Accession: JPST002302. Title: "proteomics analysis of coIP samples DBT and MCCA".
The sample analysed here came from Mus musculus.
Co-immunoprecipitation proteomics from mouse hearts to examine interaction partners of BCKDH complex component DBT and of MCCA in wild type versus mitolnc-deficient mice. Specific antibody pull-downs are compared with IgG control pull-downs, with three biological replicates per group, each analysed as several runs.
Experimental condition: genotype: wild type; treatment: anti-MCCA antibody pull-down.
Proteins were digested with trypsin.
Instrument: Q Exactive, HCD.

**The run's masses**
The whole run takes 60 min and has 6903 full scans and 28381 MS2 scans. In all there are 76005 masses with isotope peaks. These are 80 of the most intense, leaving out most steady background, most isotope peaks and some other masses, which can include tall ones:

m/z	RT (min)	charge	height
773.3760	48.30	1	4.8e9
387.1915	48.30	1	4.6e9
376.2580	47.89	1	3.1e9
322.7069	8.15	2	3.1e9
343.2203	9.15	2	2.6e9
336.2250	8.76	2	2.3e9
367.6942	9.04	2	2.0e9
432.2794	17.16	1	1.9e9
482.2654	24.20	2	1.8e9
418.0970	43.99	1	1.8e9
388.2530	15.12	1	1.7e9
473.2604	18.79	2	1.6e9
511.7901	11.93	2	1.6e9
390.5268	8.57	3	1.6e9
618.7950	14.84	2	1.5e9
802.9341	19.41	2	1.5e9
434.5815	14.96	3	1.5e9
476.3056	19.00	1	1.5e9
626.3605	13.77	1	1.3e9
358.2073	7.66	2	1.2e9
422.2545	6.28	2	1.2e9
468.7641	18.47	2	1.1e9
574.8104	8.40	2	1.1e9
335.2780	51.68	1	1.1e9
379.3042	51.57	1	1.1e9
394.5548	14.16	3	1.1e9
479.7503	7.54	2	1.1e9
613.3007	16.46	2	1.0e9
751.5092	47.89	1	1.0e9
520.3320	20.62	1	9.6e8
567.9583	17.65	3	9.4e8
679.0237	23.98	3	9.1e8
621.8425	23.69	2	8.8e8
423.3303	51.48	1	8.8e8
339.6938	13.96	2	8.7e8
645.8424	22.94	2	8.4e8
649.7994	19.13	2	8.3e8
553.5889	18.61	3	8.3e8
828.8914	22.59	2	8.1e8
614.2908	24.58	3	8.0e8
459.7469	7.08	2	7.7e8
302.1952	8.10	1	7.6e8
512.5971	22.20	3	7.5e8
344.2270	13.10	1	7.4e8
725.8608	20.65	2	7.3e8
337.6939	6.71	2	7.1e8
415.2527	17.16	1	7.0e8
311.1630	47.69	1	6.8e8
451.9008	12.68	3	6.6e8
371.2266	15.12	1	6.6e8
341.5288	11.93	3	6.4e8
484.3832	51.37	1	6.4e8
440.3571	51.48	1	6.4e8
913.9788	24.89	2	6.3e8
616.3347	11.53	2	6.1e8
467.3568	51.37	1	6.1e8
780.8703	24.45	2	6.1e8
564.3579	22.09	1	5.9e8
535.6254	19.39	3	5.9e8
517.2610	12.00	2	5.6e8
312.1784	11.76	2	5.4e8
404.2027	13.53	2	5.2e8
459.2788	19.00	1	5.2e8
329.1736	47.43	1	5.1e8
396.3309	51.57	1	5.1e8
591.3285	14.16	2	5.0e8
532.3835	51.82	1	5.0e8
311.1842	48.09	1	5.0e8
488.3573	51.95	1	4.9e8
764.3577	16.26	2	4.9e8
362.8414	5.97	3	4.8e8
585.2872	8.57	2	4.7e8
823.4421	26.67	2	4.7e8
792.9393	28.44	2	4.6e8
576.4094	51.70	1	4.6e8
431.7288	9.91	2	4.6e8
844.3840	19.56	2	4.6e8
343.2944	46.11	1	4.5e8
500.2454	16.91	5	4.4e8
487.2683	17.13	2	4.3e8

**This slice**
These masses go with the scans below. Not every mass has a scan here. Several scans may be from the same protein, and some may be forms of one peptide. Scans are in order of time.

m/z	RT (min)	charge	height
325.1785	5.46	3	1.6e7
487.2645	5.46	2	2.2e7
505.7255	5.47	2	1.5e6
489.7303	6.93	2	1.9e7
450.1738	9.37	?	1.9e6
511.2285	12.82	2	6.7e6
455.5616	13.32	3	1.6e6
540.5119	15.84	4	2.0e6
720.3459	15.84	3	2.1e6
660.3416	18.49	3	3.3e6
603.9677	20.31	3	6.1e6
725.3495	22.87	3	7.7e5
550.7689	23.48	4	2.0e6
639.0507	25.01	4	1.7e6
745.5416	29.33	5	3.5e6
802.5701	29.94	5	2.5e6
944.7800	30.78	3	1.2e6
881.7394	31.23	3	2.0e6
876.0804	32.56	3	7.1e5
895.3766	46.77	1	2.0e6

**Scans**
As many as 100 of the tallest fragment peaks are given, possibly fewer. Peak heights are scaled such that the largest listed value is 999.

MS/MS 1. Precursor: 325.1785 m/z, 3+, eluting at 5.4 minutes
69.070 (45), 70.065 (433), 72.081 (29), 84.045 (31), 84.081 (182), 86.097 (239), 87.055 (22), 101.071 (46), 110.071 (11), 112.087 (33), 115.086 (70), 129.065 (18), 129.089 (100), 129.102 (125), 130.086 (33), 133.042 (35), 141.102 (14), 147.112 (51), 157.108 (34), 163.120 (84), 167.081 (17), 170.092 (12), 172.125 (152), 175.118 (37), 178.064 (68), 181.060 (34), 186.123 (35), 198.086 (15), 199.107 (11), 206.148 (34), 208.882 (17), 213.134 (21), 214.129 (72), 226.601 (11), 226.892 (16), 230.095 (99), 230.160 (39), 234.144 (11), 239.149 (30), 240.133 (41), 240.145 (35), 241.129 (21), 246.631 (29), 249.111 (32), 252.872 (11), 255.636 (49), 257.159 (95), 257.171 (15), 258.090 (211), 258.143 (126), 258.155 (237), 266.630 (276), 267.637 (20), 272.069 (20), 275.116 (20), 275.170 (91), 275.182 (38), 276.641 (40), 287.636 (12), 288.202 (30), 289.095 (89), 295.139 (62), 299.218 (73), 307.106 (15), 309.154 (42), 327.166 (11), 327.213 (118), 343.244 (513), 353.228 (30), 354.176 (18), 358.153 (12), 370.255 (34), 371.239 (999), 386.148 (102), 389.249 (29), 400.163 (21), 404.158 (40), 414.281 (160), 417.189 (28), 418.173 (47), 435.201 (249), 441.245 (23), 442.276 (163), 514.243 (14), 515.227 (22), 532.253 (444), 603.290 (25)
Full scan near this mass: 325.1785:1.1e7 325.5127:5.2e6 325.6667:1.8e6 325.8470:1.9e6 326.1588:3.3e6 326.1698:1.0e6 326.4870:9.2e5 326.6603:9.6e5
Best candidate: RTIAPC(cam)QK (confidence 99%)
From: Stress-70 protein, mitochondrial (Hspa9, P38647)
Interpreted peaks: 371.239 b3; 343.244 a3; 532.253 y4; 70.065 P immonium; 266.630 y4^2; 435.201 y3; 86.097 L/I immonium; 258.155 b2; 258.090 internal PC(cam); 84.081 K-NH3 immonium; 442.276 b4; 414.281 a4; 258.143 y2-NH3; 129.102 y1-H2O; 386.148 internal PC(cam)Q; 230.095 internal PC(cam)-CO; 257.159 y2-H2O; 275.170 y2; 289.095 internal C(cam)Q; 147.112 y1; 418.173 y3-NH3; 101.071 Q immonium; 230.160 a2; 240.145 b2-H2O; 133.042 C(cam) immonium; 186.123 b3^2; 112.087 R-NH3 immonium; 130.086 y1-NH3; 84.045 Q-NH3 immonium; 353.228 b3-H2O; 417.189 y3-H2O; 603.290 y5; 515.227 y4-NH3; 241.129 b2-NH3; 514.243 y4-H2O

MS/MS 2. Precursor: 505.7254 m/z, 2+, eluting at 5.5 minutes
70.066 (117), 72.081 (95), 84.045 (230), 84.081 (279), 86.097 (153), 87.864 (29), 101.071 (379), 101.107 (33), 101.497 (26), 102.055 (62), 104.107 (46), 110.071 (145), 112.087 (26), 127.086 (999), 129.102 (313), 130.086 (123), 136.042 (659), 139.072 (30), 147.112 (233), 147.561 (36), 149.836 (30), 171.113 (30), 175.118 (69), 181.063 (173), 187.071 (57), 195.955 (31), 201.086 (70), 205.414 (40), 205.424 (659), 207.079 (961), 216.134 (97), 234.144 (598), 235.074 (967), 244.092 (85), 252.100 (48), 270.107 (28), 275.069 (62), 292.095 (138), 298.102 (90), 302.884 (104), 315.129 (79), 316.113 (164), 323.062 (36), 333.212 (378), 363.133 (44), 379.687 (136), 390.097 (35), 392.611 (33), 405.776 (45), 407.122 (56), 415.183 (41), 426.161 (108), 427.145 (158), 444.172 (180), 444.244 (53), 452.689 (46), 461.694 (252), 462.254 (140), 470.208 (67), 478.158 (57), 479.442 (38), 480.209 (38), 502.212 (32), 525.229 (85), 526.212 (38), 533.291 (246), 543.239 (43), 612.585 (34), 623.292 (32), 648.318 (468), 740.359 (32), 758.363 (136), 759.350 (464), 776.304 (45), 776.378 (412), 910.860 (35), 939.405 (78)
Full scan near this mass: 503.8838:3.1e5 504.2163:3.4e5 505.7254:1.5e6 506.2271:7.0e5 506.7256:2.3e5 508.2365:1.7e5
Best candidate: AM(diox)QDAEVSK (confidence 90%)
From: Stress-70 protein, mitochondrial (Hspa9, P38647)
Interpreted peaks: 235.074 b2; 207.079 a2; 234.144 y2; 648.318 y6; 759.350 y7-NH3; 776.378 y7; 101.071 Q immonium; 333.212 y3; 129.102 y1-H2O; 84.081 K-NH3 immonium; 461.694 y8-NH3^2; 533.291 y5; 147.112 y1; 84.045 E-H2O immonium; 444.172 internal QDAE; 316.113 internal DAE; 462.254 y4; 292.095 internal M(diox)Q; 758.363 y7-H2O; 379.687 y7-H2O^2; 130.086 y1-NH3; 216.134 y2-H2O; 72.081 V immonium; 298.102 internal DAE-H2O; 244.092 internal QD; 315.129 internal QDA; 939.405 y8; 201.086 internal AE; 470.208 y8^2; 102.055 E immonium; 187.071 internal DA; 478.158 b4; 407.122 internal M(diox)QD; 444.244 y4-H2O; 363.133 b3; 415.183 internal DAEV; 101.107 K immonium

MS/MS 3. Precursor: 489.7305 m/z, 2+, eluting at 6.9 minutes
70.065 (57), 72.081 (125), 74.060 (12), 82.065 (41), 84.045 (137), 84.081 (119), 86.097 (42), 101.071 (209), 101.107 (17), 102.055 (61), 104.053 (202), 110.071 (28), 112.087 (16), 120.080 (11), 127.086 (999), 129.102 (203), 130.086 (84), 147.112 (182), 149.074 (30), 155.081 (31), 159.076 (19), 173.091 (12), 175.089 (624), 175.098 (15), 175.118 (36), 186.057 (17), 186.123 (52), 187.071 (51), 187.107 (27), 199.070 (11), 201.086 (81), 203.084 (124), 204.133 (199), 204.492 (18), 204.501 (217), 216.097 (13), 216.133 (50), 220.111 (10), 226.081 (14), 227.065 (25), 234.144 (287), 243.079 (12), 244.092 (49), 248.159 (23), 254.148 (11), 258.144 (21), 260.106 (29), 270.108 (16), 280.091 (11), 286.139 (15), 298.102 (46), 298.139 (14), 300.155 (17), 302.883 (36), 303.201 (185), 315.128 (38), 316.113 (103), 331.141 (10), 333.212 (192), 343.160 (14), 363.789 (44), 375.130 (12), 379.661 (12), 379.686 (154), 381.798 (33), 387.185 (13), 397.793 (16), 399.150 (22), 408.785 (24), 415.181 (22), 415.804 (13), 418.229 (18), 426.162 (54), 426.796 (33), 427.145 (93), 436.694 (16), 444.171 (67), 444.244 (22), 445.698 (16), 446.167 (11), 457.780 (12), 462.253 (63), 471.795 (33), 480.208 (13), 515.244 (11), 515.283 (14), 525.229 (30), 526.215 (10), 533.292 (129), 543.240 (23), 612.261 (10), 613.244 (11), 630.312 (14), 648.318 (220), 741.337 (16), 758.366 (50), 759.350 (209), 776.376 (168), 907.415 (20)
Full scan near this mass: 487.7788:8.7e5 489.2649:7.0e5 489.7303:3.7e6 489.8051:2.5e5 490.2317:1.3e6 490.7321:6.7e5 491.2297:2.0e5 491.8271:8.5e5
Against scan 2, the neutral mass is about 31.99 Da lighter. Recurring here: scan 2's y1, y2, y3, y4, y5, y6 and y7. Moved by the same mass: scan 2's b2 to 203.084, b3 to 331.141, b4 to 446.167, y8 to 907.415.
Best candidate: AMQDAEVSK (confidence 99%)
From: Stress-70 protein, mitochondrial (Hspa9, P38647)
Interpreted peaks: 175.089 a2; 234.144 y2; 648.318 y6; 759.350 y7-NH3; 101.071 Q immonium; 129.102 y1-H2O; 104.053 M immonium; 333.212 y3; 147.112 y1; 776.376 y7; 379.686 y7-H2O^2; 84.045 E-H2O immonium; 533.292 y5; 72.081 V immonium; 203.084 b2; 84.081 K-NH3 immonium; 316.113 internal DAE; 130.086 y1-NH3; 201.086 internal AE; 444.171 internal QDAE; 462.253 y4; 102.055 E immonium; 187.071 internal DA; 758.366 y7-H2O; 216.133 y2-H2O; 244.092 internal QD; 298.102 internal DAE-H2O; 315.128 internal QDA; 260.106 internal MQ; 187.107 internal VS; 415.181 internal DAEV; 444.244 y4-H2O; 258.144 y5-H2O^2; 907.415 y8; 159.076 internal DA-CO; 101.107 K immonium; 300.155 internal AEV; 445.698 y8-NH3^2; 515.283 y5-H2O; 630.312 y6-H2O; 387.185 internal AEVS; 216.097 internal QD-CO; 375.130 internal MQD; 173.091 internal AE-CO; 446.167 b4; 331.141 b3

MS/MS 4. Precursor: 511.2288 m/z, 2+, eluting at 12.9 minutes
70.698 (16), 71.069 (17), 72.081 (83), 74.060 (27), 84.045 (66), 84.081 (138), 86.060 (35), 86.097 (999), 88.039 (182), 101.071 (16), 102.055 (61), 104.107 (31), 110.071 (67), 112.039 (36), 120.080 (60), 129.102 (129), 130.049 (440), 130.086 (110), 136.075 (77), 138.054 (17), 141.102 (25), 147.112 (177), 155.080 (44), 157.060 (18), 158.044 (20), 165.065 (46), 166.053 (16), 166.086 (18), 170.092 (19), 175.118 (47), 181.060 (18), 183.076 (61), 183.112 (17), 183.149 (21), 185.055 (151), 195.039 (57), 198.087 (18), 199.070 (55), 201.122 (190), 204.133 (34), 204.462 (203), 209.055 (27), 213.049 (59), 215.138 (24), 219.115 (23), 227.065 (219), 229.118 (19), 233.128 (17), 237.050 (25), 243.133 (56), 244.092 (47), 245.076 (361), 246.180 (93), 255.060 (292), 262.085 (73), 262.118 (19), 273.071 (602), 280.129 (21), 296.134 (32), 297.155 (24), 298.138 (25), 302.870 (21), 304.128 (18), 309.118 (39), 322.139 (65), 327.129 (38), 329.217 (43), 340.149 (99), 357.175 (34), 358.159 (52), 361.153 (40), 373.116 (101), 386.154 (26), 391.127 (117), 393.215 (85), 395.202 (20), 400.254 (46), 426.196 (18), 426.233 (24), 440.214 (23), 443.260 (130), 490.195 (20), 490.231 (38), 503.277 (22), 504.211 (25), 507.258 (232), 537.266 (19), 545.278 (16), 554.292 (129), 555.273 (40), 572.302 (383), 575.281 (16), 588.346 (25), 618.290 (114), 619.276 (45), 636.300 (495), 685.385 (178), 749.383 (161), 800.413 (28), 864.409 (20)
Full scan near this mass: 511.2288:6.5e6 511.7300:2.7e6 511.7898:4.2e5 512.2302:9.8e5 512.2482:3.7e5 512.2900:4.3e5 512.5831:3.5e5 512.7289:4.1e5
Best candidate: (ac)-DDIENM(ox)VK (confidence 85%)
From: Stress-70 protein, mitochondrial (Hspa9, P38647)
Interpreted peaks: 86.097 L/I immonium; 273.071 b2; 636.300 y5; 130.049 a1; 572.302 y5-CH4SO; 245.076 a2; 255.060 b2-H2O; 507.258 y4; 201.122 internal DI-CO; 88.039 D immonium; 685.385 y6-CH4SO; 147.112 y1; 749.383 y6; 84.081 K-NH3 immonium; 443.260 y4-CH4SO; 129.102 y1-H2O; 391.127 internal ENM(ox); 618.290 y5-H2O; 130.086 y1-NH3; 373.116 internal ENM(ox)-H2O; 246.180 y2; 393.215 y3; 72.081 V immonium; 262.085 internal NM(ox); 84.045 E-H2O immonium; 102.055 E immonium; 243.133 internal IE; 358.159 a3; 244.092 internal EN; 619.276 y5-NH3; 329.217 y3-CH4SO; 361.153 internal NM(ox)V; 490.231 y4-NH3; 357.175 internal IEN; 800.413 y7-CH4SO; 386.154 b3; 504.211 internal IENM(ox); 215.138 internal IE-CO; 864.409 y7; 490.195 internal ENM(ox)V; 158.044 b1; 229.118 internal DI

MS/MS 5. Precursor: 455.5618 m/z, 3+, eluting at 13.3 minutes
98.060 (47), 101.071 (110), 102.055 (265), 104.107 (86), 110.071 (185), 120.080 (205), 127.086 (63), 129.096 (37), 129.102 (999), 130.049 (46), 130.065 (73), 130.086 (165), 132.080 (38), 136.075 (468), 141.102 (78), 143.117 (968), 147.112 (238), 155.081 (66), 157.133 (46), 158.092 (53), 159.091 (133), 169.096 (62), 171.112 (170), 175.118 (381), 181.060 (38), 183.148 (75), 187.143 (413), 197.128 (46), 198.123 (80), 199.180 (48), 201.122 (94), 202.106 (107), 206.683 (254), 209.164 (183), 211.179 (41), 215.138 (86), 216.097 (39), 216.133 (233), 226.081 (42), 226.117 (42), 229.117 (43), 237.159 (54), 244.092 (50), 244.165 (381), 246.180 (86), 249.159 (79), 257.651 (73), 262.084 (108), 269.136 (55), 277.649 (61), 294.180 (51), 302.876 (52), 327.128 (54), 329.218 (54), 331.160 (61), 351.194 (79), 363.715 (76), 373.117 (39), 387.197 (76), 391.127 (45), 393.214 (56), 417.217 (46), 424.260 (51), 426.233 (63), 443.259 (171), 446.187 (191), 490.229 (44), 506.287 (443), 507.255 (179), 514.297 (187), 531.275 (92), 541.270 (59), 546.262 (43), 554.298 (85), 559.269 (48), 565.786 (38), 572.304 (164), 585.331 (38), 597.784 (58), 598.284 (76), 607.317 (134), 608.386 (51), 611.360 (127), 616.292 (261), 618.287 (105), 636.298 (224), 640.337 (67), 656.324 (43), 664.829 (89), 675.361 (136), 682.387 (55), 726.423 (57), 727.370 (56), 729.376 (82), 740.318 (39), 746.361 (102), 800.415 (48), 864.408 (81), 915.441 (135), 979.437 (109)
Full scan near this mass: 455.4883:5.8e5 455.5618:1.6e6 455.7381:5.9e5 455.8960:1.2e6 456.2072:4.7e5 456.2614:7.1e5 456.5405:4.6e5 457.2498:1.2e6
Relative to scan 4, this peptide measures about 343.22 Da heavier. Shared peaks include scan 4's y1, y2, y3, y4, y5 and y7. Moved by the same mass: that scan's b2 to 616.292 (b6 here), b3 to 729.376 (b7 here).
Best candidate: GLSKDDIENM(ox)VK (confidence 99%)
From: Stress-70 protein, mitochondrial (Hspa9, P38647)
Interpreted peaks: 129.102 y1-H2O; 143.117 a2; 102.055 E immonium; 616.292 b6; 147.112 y1; 636.298 y5; 446.187 internal SKDD; 507.255 y4; 443.259 y4-CH4SO; 171.112 b2; 130.086 y1-NH3; 572.304 y5-CH4SO; 915.441 y8-CH4SO; 979.437 y8; 618.287 y5-H2O; 246.180 y2; 729.376 b7; 864.408 y7; 598.284 b6-H2O; 331.160 internal SKD; 597.784 y10^2; 393.214 y3; 329.218 y3-CH4SO; 800.415 y7-CH4SO; 391.127 internal ENM(ox); 373.117 internal ENM(ox)-H2O; 565.786 y10-CH4SO^2

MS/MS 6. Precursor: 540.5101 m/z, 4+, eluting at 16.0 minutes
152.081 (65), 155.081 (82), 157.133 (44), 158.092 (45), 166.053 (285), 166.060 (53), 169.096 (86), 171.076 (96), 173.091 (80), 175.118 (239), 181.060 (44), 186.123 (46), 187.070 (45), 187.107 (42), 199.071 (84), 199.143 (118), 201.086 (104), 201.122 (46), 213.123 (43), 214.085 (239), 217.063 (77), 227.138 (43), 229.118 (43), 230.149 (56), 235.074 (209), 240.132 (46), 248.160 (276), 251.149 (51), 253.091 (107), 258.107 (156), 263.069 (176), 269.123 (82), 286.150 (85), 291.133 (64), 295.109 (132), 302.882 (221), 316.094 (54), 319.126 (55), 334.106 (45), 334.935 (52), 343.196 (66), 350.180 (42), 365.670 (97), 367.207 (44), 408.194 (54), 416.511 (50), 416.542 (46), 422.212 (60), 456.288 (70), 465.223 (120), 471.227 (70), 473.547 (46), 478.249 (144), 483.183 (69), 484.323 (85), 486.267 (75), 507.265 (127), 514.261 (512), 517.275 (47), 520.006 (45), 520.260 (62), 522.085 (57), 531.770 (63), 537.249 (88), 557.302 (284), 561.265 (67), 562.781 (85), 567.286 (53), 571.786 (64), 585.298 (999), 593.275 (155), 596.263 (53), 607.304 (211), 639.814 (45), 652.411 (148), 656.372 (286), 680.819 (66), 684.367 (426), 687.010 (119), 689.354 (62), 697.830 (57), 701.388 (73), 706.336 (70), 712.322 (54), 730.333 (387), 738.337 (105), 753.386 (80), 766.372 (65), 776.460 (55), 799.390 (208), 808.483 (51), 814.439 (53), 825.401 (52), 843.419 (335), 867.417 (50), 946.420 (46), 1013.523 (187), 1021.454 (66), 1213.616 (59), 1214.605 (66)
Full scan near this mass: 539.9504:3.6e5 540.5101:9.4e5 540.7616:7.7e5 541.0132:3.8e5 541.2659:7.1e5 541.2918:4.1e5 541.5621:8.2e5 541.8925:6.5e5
Best candidate: ERVEAVN(deam)M(ox)AEGIIHDTETK (confidence 99%)
From: Stress-70 protein, mitochondrial (Hspa9, P38647)
Interpreted peaks: 585.298 b5; 514.261 b4; 684.367 b6; 730.333 y6; 843.419 y7; 656.372 a6; 557.302 a5; 248.160 y2; 607.304 y11^2; 235.074 internal N(deam)M(ox)-CO; 799.390 b7; 1013.523 y9; 263.069 internal N(deam)M(ox); 258.107 internal AEG; 593.275 y5; 478.249 y4; 507.265 y9^2; 253.091 internal HD; 738.337 y13^2; 201.086 internal EA; 365.670 y6^2; 562.781 y10-H2O^2; 286.150 b2; 269.123 b2-NH3; 173.091 internal EA-CO; 486.267 a4; 706.336 y13-CH4SO^2; 483.183 internal HDTE; 561.265 b15^3; 680.819 y12^2; 571.786 y10^2; 422.212 y7^2; 230.149 y2-H2O; 712.322 y6-H2O; 567.286 b5-H2O; 825.401 y7-H2O; 251.149 internal IH; 946.420 b8; 201.122 internal VE-CO; 334.106 internal N(deam)M(ox)A; 187.070 internal EG; 367.207 b3-H2O; 229.118 internal VE

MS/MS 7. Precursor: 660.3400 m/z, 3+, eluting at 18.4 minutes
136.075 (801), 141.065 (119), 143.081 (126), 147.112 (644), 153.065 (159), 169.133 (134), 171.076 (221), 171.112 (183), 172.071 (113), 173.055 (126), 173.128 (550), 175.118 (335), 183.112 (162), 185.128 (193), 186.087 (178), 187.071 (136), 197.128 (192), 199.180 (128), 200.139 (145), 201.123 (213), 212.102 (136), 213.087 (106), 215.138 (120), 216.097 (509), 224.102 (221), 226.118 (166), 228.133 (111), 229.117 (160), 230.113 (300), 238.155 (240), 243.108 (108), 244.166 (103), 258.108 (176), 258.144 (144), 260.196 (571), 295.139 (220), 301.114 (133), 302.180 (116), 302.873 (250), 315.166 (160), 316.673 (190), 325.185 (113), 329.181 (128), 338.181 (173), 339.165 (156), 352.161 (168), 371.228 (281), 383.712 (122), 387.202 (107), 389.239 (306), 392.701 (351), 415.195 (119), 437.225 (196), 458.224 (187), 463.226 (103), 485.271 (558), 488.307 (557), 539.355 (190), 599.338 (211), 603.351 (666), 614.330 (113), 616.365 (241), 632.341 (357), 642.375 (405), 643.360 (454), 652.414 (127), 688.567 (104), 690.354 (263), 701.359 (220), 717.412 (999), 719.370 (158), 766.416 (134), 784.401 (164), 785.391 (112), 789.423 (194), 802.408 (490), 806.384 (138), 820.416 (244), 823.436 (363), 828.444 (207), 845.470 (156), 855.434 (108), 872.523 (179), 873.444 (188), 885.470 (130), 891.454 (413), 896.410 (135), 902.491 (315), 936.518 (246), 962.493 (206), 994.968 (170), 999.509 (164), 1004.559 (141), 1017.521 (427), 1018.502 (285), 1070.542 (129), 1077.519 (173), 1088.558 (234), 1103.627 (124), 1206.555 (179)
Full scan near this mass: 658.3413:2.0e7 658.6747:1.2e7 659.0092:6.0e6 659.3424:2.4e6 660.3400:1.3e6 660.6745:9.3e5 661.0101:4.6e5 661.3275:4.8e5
Best candidate: (ac)-KSQVFSTAADGQTQVEIK (confidence 99%)
From: Stress-70 protein, mitochondrial (Hspa9, P38647)
Interpreted peaks: 717.412 y6; 147.112 y1; 260.196 y2; 485.271 b4; 488.307 y4; 216.097 internal SQ; 802.408 b7-H2O; 1017.521 y9; 891.454 b8; 632.341 b5; 902.491 y8; 389.239 y3; 230.113 internal QT; 371.228 y3-H2O; 820.416 b7; 616.365 y5; 1088.558 y10; 701.359 b6-H2O; 201.123 internal VE-CO; 599.338 y5-NH3; 828.444 y7-NH3; 962.493 b9; 437.225 b8-H2O^2; 316.673 b5^2; 873.444 b8-H2O; 458.224 internal TQVE; 171.112 b1; 186.087 internal GQ; 258.108 internal AAD; 1077.519 b10; 999.509 y9-H2O; 315.166 internal SQV; 229.117 internal VE; 719.370 b6; 845.470 y7; 200.139 internal QV-CO; 258.144 b2; 212.102 internal QT-H2O; 187.071 internal AD; 301.114 internal DGQ; 885.470 y8-NH3; 1070.542 y10-H2O; 329.181 internal TQV; 143.081 internal AA; 173.055 internal DG; 415.195 internal GQTQ; 614.330 b5-H2O; 228.133 internal QV

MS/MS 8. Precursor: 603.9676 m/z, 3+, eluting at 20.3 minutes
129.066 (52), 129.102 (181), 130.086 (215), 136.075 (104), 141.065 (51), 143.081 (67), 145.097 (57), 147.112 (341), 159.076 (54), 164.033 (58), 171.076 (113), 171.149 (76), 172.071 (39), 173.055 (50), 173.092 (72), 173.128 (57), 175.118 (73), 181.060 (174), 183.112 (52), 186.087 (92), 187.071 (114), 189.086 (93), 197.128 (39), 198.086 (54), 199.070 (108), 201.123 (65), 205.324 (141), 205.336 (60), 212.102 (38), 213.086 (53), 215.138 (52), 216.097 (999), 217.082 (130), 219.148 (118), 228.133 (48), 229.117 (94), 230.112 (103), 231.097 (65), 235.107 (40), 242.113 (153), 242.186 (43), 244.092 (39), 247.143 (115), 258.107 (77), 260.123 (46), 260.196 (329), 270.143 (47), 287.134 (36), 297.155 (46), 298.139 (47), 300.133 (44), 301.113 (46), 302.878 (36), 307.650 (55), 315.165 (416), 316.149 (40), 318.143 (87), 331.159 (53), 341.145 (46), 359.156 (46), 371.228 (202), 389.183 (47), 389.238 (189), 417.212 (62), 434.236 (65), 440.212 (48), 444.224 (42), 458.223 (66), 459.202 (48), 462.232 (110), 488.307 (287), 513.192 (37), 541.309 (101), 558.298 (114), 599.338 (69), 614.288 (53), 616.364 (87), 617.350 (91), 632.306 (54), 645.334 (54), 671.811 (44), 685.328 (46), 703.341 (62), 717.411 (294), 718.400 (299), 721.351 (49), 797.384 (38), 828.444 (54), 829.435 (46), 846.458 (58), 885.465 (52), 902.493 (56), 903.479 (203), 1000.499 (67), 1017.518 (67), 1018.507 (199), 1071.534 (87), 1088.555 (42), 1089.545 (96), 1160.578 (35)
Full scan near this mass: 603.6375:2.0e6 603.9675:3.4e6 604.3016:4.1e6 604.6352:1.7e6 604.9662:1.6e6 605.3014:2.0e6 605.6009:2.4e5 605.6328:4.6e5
Relative to scan 7, the neutral mass is about 169.12 Da lighter. Shared peaks include that scan's y1, y2, y3, y4, y5 and y6.
Best candidate: SQVFSTAADGQ(deam)TQVEIK (confidence 65%); else SQVFSTAADGQTQ(deam)VEIK (confidence 35%)
The doubt is over which residue is modified.
From: Stress-70 protein, mitochondrial (Hspa9, P38647)
Interpreted peaks (top candidate): 216.097 b2; 315.165 b3; 147.112 y1; 260.196 y2; 717.411 y6; 488.307 y4; 130.086 y1-NH3; 903.479 y8; 371.228 y3-H2O; 1018.507 y9; 389.238 y3; 129.102 y1-H2O; 242.113 internal STA-H2O; 219.148 internal VF-CO; 247.143 internal VF; 187.071 internal AD; 171.076 internal ST-H2O; 462.232 b4; 199.070 b2-NH3; 230.112 internal TQ; 1089.545 y10; 229.117 internal VE; 189.086 internal ST; 616.364 y5; 1071.534 y10-H2O; 258.107 internal AAD; 173.092 internal TA; 599.338 y5-NH3; 1000.499 y9-H2O; 143.081 internal AA; 458.223 internal Q(deam)TQV; 231.097 internal Q(deam)T; 201.123 internal VE-CO; 434.236 a4; 703.341 b7-H2O; 846.458 y7; 145.097 internal TA-CO; 198.086 b2-H2O; 632.306 b6-H2O; 159.076 internal AD-CO; 828.444 y7-H2O; 213.086 internal Q(deam)T-H2O; 331.159 internal STAA; 885.465 y8-H2O; 173.055 internal DG; 721.351 b7; 228.133 internal QV; 298.139 b3-NH3; 341.145 internal Q(deam)TQ-H2O; 260.123 internal STA; 829.435 y7-NH3; 359.156 internal Q(deam)TQ; 297.155 b3-H2O; 242.186 y2-H2O; 444.224 b4-H2O; 235.107 internal FS; 244.092 internal ADG; 212.102 internal TQ-H2O; 1160.578 y11

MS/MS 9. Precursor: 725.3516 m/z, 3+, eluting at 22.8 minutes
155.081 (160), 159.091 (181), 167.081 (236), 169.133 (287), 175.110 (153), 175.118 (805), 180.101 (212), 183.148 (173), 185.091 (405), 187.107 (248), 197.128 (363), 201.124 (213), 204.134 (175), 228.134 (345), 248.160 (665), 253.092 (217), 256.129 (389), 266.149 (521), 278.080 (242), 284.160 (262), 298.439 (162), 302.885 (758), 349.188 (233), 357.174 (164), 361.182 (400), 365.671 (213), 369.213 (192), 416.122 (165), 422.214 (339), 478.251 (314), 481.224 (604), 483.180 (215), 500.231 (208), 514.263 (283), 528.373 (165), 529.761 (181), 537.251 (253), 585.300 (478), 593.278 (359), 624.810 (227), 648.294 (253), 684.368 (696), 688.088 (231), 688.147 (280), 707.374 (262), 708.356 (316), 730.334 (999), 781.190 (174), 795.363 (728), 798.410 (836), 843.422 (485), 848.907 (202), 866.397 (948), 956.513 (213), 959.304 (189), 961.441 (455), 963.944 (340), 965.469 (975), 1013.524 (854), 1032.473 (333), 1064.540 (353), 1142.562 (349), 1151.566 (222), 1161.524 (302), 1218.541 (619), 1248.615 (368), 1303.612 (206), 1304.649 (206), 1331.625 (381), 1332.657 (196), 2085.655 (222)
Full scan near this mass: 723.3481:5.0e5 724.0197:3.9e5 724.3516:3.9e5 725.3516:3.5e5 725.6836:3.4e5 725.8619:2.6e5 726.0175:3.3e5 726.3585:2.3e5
Relative to scan 6, the neutral mass is about 15.02 Da heavier. The peaks in common include that scan's y2, y4, y5, y6, y6^2, y7, y7^2 and y9. Shifted by that mass: scan 6's b8 to 961.441.
Best candidate: ERVEAVNM(diox)AEGIIHDTETK (confidence 90%)
From: Stress-70 protein, mitochondrial (Hspa9, P38647)
Interpreted peaks: 730.334 y6; 1013.524 y9; 798.410 b7; 684.368 b6; 248.160 y2; 1218.541 b11; 481.224 b8^2; 843.422 y7; 585.300 b5; 961.441 b8; 1331.625 b12; 593.278 y5; 1142.562 y10; 963.944 b17^2; 422.214 y7^2; 1032.473 b9; 478.251 y4; 1161.524 b10; 514.263 b4; 278.080 internal NM(diox); 253.092 internal HD; 483.180 internal HDTE; 365.671 y6^2; 956.513 y8; 180.101 y3-H2O^2; 848.907 b15^2

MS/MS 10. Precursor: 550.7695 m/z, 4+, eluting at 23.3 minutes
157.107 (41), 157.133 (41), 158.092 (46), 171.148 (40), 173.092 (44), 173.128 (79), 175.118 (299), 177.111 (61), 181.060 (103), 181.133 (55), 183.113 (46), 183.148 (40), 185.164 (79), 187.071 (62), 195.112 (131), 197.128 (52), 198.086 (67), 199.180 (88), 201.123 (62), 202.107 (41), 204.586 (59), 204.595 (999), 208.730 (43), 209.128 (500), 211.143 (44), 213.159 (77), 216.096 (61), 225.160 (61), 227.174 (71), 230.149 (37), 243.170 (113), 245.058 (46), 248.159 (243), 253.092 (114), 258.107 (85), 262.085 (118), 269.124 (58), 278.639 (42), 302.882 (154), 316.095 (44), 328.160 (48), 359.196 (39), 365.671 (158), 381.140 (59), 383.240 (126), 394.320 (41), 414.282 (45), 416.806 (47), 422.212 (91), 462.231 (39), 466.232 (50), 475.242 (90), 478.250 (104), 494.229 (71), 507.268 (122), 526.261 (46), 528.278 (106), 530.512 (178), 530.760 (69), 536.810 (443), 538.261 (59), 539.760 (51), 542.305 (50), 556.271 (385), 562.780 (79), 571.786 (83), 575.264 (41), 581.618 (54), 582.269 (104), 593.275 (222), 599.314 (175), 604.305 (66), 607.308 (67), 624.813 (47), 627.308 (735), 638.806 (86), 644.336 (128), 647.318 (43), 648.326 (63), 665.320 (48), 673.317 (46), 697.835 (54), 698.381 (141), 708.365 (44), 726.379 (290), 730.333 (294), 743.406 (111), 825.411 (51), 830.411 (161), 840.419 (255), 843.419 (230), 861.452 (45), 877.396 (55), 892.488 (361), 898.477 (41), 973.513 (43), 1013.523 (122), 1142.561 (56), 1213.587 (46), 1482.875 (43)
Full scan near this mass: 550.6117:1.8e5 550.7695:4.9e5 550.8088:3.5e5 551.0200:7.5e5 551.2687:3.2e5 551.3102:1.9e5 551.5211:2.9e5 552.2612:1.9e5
Compared with scan 6, the neutral mass is about 41.04 Da heavier. Recurring here: scan 6's y6, y6^2, y7, y7^2, y9, y9^2, y10^2 and y11^2. Moved by the same mass: scan 6's b7 to 840.419.
Best candidate: (ac)-ERVEAVNM(ox)AEGIIHDTETK (confidence 70%)
From: Stress-70 protein, mitochondrial (Hspa9, P38647), if the peptide is right
Interpreted peaks: 627.308 b5; 556.271 b4; 730.333 y6; 726.379 b6; 840.419 b7; 248.159 y2; 843.419 y7; 593.275 y5; 599.314 a5; 365.671 y6^2; 698.381 a6; 1013.523 y9; 507.268 y9^2; 528.278 a4; 478.250 y4; 422.212 y7^2; 258.107 internal AEG; 571.786 y10^2; 562.780 y10-H2O^2; 494.229 b8^2; 607.308 y11^2; 538.261 b4-H2O; 1142.561 y10; 825.411 y7-H2O; 328.160 b2; 708.365 b6-H2O; 278.639 b4^2; 575.264 y5-H2O; 230.149 y2-H2O

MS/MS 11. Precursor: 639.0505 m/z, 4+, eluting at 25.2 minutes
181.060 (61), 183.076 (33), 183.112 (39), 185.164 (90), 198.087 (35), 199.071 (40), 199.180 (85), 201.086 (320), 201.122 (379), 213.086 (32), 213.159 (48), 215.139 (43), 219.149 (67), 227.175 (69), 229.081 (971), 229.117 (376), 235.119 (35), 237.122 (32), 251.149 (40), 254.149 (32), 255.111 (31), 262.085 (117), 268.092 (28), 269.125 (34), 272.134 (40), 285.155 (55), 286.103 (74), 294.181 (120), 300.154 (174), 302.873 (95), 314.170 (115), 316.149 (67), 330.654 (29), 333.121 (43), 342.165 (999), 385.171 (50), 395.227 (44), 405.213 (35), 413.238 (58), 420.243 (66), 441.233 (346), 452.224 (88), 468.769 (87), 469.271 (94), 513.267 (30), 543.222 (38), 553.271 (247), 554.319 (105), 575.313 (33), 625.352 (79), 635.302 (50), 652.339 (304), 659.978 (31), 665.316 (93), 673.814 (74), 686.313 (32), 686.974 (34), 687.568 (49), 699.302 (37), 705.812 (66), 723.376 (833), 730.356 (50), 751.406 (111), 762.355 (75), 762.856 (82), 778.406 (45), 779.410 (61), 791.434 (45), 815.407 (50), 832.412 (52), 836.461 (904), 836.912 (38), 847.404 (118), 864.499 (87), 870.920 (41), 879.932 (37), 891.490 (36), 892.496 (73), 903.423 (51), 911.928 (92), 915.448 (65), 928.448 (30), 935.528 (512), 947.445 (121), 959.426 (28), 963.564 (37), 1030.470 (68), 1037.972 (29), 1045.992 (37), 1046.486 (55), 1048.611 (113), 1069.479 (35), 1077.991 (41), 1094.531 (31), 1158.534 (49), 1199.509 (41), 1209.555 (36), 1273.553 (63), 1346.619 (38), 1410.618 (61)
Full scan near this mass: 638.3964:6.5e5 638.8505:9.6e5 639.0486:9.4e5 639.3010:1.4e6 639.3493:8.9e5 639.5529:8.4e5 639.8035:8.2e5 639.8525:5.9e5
Best candidate: VEAVNM(ox)AEGIIHDTETKM(ox)EEFK (confidence 99%)
From: Stress-70 protein, mitochondrial (Hspa9, P38647)
Interpreted peaks: 201.122 a2; 229.117 b2; 300.154 b3; 947.445 y16^2; 294.181 y2; 847.404 y14^2; 911.928 y15^2; 762.856 y12^2 13C; 762.355 y12^2; 673.814 y11-CH4SO^2; 705.812 y11^2; 915.448 y16-CH4SO^2; 1273.553 y10; 1410.618 y11; 1046.486 y18-CH4SO^2 13C; 903.423 y15-NH3^2; 730.356 y12-CH4SO^2; 635.302 y5-CH4SO; 815.407 y14-CH4SO^2; 1158.534 y9; 1077.991 y18^2; 1346.619 y11-CH4SO; 1045.992 y18-CH4SO^2; 699.302 y5; 879.932 y15-CH4SO^2; 1209.555 y10-CH4SO; 1069.479 y18-NH3^2; 405.213 y3-H2O; 1094.531 y9-CH4SO; 513.267 b5; 928.448 y7

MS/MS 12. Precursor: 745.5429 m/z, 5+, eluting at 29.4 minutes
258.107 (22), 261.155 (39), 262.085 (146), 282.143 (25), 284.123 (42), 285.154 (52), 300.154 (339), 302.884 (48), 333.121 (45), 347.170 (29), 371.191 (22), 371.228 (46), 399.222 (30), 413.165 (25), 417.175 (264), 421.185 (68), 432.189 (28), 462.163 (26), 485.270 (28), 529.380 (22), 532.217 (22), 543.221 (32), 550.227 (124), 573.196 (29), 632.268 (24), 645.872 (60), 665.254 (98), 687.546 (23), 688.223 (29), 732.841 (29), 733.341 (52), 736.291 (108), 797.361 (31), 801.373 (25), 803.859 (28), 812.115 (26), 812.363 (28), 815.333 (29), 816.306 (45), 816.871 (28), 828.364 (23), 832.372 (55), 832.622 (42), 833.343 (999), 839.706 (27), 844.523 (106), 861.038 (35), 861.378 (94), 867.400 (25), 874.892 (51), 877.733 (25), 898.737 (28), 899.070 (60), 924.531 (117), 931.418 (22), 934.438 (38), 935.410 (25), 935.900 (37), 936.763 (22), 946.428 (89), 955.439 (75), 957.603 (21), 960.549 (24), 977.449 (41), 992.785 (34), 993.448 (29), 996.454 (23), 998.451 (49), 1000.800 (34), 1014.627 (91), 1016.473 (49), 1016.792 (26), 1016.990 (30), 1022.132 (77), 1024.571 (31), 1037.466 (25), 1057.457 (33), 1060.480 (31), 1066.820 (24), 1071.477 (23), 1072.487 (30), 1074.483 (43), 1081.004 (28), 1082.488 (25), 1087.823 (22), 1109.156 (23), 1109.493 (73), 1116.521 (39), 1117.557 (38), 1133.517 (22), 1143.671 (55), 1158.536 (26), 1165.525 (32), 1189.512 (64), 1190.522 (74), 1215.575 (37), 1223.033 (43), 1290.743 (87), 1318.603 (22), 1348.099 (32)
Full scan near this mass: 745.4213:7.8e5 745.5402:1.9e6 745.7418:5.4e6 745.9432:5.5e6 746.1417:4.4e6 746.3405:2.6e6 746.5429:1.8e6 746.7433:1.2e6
Best candidate: VEAVNM(ox)AEGIIHDTETKM(ox)EEFKDQLPADEC(cam)NK (confidence 99%)
From: Stress-70 protein, mitochondrial (Hspa9, P38647)
Interpreted peaks: 833.343 y7; 300.154 b3; 417.175 y7^2; 262.085 internal NM(ox); 550.227 y4; 736.291 y6; 665.254 y5; 861.378 y21^3 13C; 946.428 y8; 1022.132 y26^3; 955.439 y24^3; 1190.522 y10 13C; 1109.493 y28^3 13C; 421.185 y3; 1189.512 y10; 899.070 y22^3 13C; 285.154 internal AVN; 733.341 y12^2 13C; 998.451 y25^3; 371.228 a4; 333.121 internal NM(ox)A; 1074.483 y9; 284.123 internal PAD; 261.155 y2; 861.038 y21^3; 1057.457 y9-NH3; 797.361 y13^2; 399.222 b4; 732.841 y12^2; 815.333 y7-H2O; 573.196 internal PADEC(cam); 432.189 internal AVNM(ox); 485.270 internal KDQL; 898.737 y22^3; 462.163 internal NM(ox)AE; 282.143 b3-H2O; 413.165 internal PADE; 1109.156 y28^3; 532.217 y4-H2O; 258.107 internal AEG; 371.191 internal AEGI

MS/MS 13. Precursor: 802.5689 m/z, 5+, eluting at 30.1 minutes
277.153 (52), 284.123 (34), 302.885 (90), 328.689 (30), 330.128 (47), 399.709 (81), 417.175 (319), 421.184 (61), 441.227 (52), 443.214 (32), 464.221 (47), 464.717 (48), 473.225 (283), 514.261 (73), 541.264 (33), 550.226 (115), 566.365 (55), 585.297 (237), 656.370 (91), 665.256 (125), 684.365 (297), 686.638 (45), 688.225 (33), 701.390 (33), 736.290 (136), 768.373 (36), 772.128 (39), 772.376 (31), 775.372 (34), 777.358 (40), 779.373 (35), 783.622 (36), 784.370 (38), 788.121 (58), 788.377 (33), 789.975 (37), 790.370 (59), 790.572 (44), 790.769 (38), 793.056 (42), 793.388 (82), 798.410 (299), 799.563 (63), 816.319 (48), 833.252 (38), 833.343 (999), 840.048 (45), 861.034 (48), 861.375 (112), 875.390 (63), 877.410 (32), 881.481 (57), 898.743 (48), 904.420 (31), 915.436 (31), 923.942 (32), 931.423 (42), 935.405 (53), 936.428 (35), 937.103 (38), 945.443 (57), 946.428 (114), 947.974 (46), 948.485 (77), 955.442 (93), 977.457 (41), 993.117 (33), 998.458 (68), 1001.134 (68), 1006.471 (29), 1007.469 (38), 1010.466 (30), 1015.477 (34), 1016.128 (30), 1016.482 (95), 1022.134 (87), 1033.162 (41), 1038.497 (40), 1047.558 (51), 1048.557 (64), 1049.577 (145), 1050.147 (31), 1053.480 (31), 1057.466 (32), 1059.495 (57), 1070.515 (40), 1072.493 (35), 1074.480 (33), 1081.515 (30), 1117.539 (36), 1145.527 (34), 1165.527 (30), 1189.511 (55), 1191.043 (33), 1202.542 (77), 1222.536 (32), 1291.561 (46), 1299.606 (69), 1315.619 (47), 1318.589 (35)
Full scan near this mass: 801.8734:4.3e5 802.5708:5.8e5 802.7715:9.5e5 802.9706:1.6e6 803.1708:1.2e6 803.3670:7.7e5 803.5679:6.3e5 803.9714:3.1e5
Relative to scan 12, this peptide measures about 285.13 Da heavier. The peaks in common include that scan's y8, y9, y10, y21^3, y22^3, y24^3, y25^3 and y26^3. Shifted by that mass: that scan's b3 to 585.297 (b5 here), b4 to 684.365 (b6 here).
Best candidate: ERVEAVNM(ox)AEGIIHDTETKM(ox)EEFKDQLPADEC(cam)NK (confidence 99%)
From: Stress-70 protein, mitochondrial (Hspa9, P38647)
Interpreted peaks: 833.343 y7; 417.175 y7^2; 798.410 b7; 684.365 b6; 473.225 b8^2; 585.297 b5; 736.290 y6; 665.256 y5; 550.226 y4; 946.428 y8; 861.375 y21^3 13C; 1016.482 b9; 955.442 y24^3; 656.370 a6; 1022.134 y26^3; 399.709 b7^2; 1202.542 b11; 514.261 b4; 1299.606 y11-H2O; 998.458 y25^3; 421.184 y3; 945.443 b8; 1059.495 b27^3; 1189.511 y10; 935.405 y15^2; 861.034 y21^3; 816.319 y7-NH3; 464.717 b8-NH3^2; 898.743 y22^3; 1315.619 b12; 464.221 b8-H2O^2; 1070.515 b19^2; 936.428 y23^3; 284.123 internal PAD; 1145.527 b10; 1074.480 y9; 1222.536 y20^2; 1057.466 y9-NH3; 1006.471 b18^2

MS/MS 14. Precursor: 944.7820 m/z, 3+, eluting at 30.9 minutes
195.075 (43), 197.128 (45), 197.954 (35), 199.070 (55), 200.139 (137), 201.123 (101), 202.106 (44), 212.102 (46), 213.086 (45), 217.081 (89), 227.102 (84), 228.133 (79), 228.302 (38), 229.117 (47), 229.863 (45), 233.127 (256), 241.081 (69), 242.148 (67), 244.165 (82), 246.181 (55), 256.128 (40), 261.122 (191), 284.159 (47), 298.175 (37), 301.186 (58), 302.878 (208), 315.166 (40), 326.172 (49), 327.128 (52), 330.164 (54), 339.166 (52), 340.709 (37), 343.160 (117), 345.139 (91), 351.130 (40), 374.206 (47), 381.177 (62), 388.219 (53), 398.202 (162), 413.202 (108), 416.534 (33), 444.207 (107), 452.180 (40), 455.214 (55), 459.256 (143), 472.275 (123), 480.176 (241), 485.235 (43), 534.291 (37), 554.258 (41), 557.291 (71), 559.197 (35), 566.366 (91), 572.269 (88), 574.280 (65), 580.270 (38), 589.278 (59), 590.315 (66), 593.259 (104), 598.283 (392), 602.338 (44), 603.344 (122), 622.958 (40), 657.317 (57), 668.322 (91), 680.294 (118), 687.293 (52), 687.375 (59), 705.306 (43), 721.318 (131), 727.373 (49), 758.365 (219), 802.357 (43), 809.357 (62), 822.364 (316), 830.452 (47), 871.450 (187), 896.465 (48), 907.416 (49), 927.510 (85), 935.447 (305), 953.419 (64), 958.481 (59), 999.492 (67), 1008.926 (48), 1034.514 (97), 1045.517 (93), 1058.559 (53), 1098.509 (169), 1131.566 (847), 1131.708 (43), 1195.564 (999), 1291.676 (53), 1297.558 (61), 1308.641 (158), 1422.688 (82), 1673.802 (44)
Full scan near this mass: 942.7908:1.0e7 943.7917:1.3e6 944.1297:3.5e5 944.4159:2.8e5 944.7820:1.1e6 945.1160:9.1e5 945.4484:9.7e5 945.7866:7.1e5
Best candidate: AKC(triox)ELSSSVQTDINLPYLTM(ox)DASGPK (confidence 85%)
From: Stress-70 protein, mitochondrial (Hspa9, P38647)
Interpreted peaks: 1195.564 y11; 1131.566 y11-CH4SO; 598.283 y11^2; 822.364 y8; 935.447 y9; 480.176 b4; 758.365 y8-CH4SO; 871.450 y9-CH4SO; 1098.509 y10; 1308.641 y12; 459.256 y5; 200.139 b2; 721.318 y7; 680.294 b6; 343.160 internal DIN; 444.207 internal VQTD; 593.259 b5; 1034.514 y10-CH4SO; 345.139 internal QTD; 244.165 y2; 1422.688 y13; 574.280 y6; 953.419 b9; 1297.558 b12; 589.278 y11-H2O^2; 301.186 y3; 657.317 y7-CH4SO; 330.164 internal ELS; 388.219 y4; 327.128 internal QTD-H2O; 374.206 internal LPY; 284.159 y3-NH3; 315.166 internal SVQ; 351.130 b3; 452.180 a4

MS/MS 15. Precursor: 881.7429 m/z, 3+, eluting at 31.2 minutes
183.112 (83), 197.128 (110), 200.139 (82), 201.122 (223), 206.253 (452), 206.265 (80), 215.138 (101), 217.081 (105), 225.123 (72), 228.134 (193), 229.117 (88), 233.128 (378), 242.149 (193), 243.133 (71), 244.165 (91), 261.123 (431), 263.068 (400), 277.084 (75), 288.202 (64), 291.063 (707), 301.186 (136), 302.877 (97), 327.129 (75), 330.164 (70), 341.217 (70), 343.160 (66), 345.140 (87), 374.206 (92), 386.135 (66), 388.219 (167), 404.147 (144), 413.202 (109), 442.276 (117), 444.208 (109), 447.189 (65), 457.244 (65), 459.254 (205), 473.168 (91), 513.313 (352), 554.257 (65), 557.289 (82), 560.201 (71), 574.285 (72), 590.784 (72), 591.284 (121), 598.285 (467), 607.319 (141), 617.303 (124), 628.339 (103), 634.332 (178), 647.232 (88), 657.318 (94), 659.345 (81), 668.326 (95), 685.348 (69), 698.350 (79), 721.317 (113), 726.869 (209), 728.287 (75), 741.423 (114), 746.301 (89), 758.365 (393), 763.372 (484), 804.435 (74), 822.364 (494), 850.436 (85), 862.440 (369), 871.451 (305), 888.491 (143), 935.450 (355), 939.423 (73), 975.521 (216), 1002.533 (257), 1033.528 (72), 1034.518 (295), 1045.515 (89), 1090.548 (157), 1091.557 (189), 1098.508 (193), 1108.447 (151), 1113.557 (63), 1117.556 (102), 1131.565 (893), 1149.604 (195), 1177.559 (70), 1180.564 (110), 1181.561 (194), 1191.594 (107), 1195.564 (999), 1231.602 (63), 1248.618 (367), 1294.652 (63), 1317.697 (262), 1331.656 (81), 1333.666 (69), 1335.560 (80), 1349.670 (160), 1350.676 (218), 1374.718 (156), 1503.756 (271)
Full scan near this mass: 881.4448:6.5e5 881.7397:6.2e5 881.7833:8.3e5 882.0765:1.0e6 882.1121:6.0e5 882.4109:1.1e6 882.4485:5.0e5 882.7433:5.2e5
Best candidate: no confident match

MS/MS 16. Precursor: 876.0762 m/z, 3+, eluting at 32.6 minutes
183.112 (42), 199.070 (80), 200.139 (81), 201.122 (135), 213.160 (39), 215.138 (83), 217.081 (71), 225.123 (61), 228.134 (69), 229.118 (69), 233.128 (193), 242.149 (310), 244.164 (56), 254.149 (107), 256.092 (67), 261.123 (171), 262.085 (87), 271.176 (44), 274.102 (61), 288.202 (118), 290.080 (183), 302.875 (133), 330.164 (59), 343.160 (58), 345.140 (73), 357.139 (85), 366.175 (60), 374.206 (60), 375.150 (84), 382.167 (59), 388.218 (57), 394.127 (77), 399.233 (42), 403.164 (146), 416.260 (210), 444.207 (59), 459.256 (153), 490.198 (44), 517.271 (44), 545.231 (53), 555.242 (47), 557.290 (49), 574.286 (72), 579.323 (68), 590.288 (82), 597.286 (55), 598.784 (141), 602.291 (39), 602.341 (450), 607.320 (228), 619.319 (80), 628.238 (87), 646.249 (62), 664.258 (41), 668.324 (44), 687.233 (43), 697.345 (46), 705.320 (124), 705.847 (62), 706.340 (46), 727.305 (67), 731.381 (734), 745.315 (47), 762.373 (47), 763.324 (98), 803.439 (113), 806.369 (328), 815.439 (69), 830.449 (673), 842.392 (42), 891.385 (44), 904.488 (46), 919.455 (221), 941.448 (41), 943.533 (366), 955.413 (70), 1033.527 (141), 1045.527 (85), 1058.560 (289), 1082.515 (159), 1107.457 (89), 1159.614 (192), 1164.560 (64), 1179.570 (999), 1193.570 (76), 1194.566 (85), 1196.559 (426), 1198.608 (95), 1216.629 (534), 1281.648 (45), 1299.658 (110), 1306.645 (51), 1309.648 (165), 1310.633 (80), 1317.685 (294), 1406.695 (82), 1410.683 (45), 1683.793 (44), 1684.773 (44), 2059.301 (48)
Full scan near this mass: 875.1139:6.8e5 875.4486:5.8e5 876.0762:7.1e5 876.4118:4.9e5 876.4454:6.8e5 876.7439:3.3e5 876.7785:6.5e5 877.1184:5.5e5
Relative to scan 14, this peptide measures about 206.12 Da lighter. Recurring here: that scan's y2, y4, y5 and y6.
Best candidate: C(cam)ELSSSVQTDINLPYLTMDASGPK (confidence 90%)
From: Stress-70 protein, mitochondrial (Hspa9, P38647)
Interpreted peaks: 1179.570 y11; 806.369 y8; 919.455 y9; 290.080 b2; 1082.515 y10; 459.256 y5; 403.164 b3; 705.320 y7; 763.324 b7; 1107.457 b10; 262.085 a2; 590.288 y11^2; 1406.695 y13; 345.140 internal QTD; 574.286 y6; 256.092 internal DAS-H2O; 646.249 b6-H2O; 274.102 internal DAS; 374.206 internal LPY; 444.207 internal VQTD; 330.164 internal ELS; 343.160 internal DIN; 388.218 y4; 244.164 y2; 745.315 b7-H2O; 891.385 b8; 490.198 b4; 664.258 b6

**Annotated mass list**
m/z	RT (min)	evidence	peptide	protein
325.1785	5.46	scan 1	RTIAPC(cam)QK	Hspa9
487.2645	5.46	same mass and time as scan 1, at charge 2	RTIAPC(cam)QK	Hspa9
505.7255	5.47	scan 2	AM(diox)QDAEVSK	Hspa9
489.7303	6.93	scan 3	AMQDAEVSK	Hspa9
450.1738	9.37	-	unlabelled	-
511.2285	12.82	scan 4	(ac)-DDIENM(ox)VK	Hspa9
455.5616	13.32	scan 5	GLSKDDIENM(ox)VK	Hspa9
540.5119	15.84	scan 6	ERVEAVN(deam)M(ox)AEGIIHDTETK	Hspa9
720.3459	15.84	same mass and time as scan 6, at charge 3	ERVEAVN(deam)M(ox)AEGIIHDTETK	Hspa9
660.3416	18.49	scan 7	(ac)-KSQVFSTAADGQTQVEIK	Hspa9
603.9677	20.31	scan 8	SQVFSTAADGQ(deam)TQVEIK (site uncertain)	Hspa9
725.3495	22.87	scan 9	ERVEAVNM(diox)AEGIIHDTETK	Hspa9
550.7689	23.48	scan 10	(ac)-ERVEAVNM(ox)AEGIIHDTETK (uncertain)	Hspa9, if the peptide is right
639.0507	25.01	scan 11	VEAVNM(ox)AEGIIHDTETKM(ox)EEFK	Hspa9
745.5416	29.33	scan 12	VEAVNM(ox)AEGIIHDTETKM(ox)EEFKDQLPADEC(cam)NK	Hspa9
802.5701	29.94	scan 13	ERVEAVNM(ox)AEGIIHDTETKM(ox)EEFKDQLPADEC(cam)NK	Hspa9
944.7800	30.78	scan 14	AKC(triox)ELSSSVQTDINLPYLTM(ox)DASGPK	Hspa9
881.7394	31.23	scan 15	unlabelled	-
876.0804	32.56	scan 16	C(cam)ELSSSVQTDINLPYLTMDASGPK	Hspa9
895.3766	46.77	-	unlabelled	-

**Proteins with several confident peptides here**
- Scans 1, 2, 3, 4, 5, 6, 7, 8, 9, 11, 12, 13, 14 and 16: 12 peptides of Stress-70 protein, mitochondrial (Hspa9, P38647). These scans cover residues 315-340, 361-377, 468-485, 552-563 and 577-610 of its 679 residues. Scan 10 may belong here too.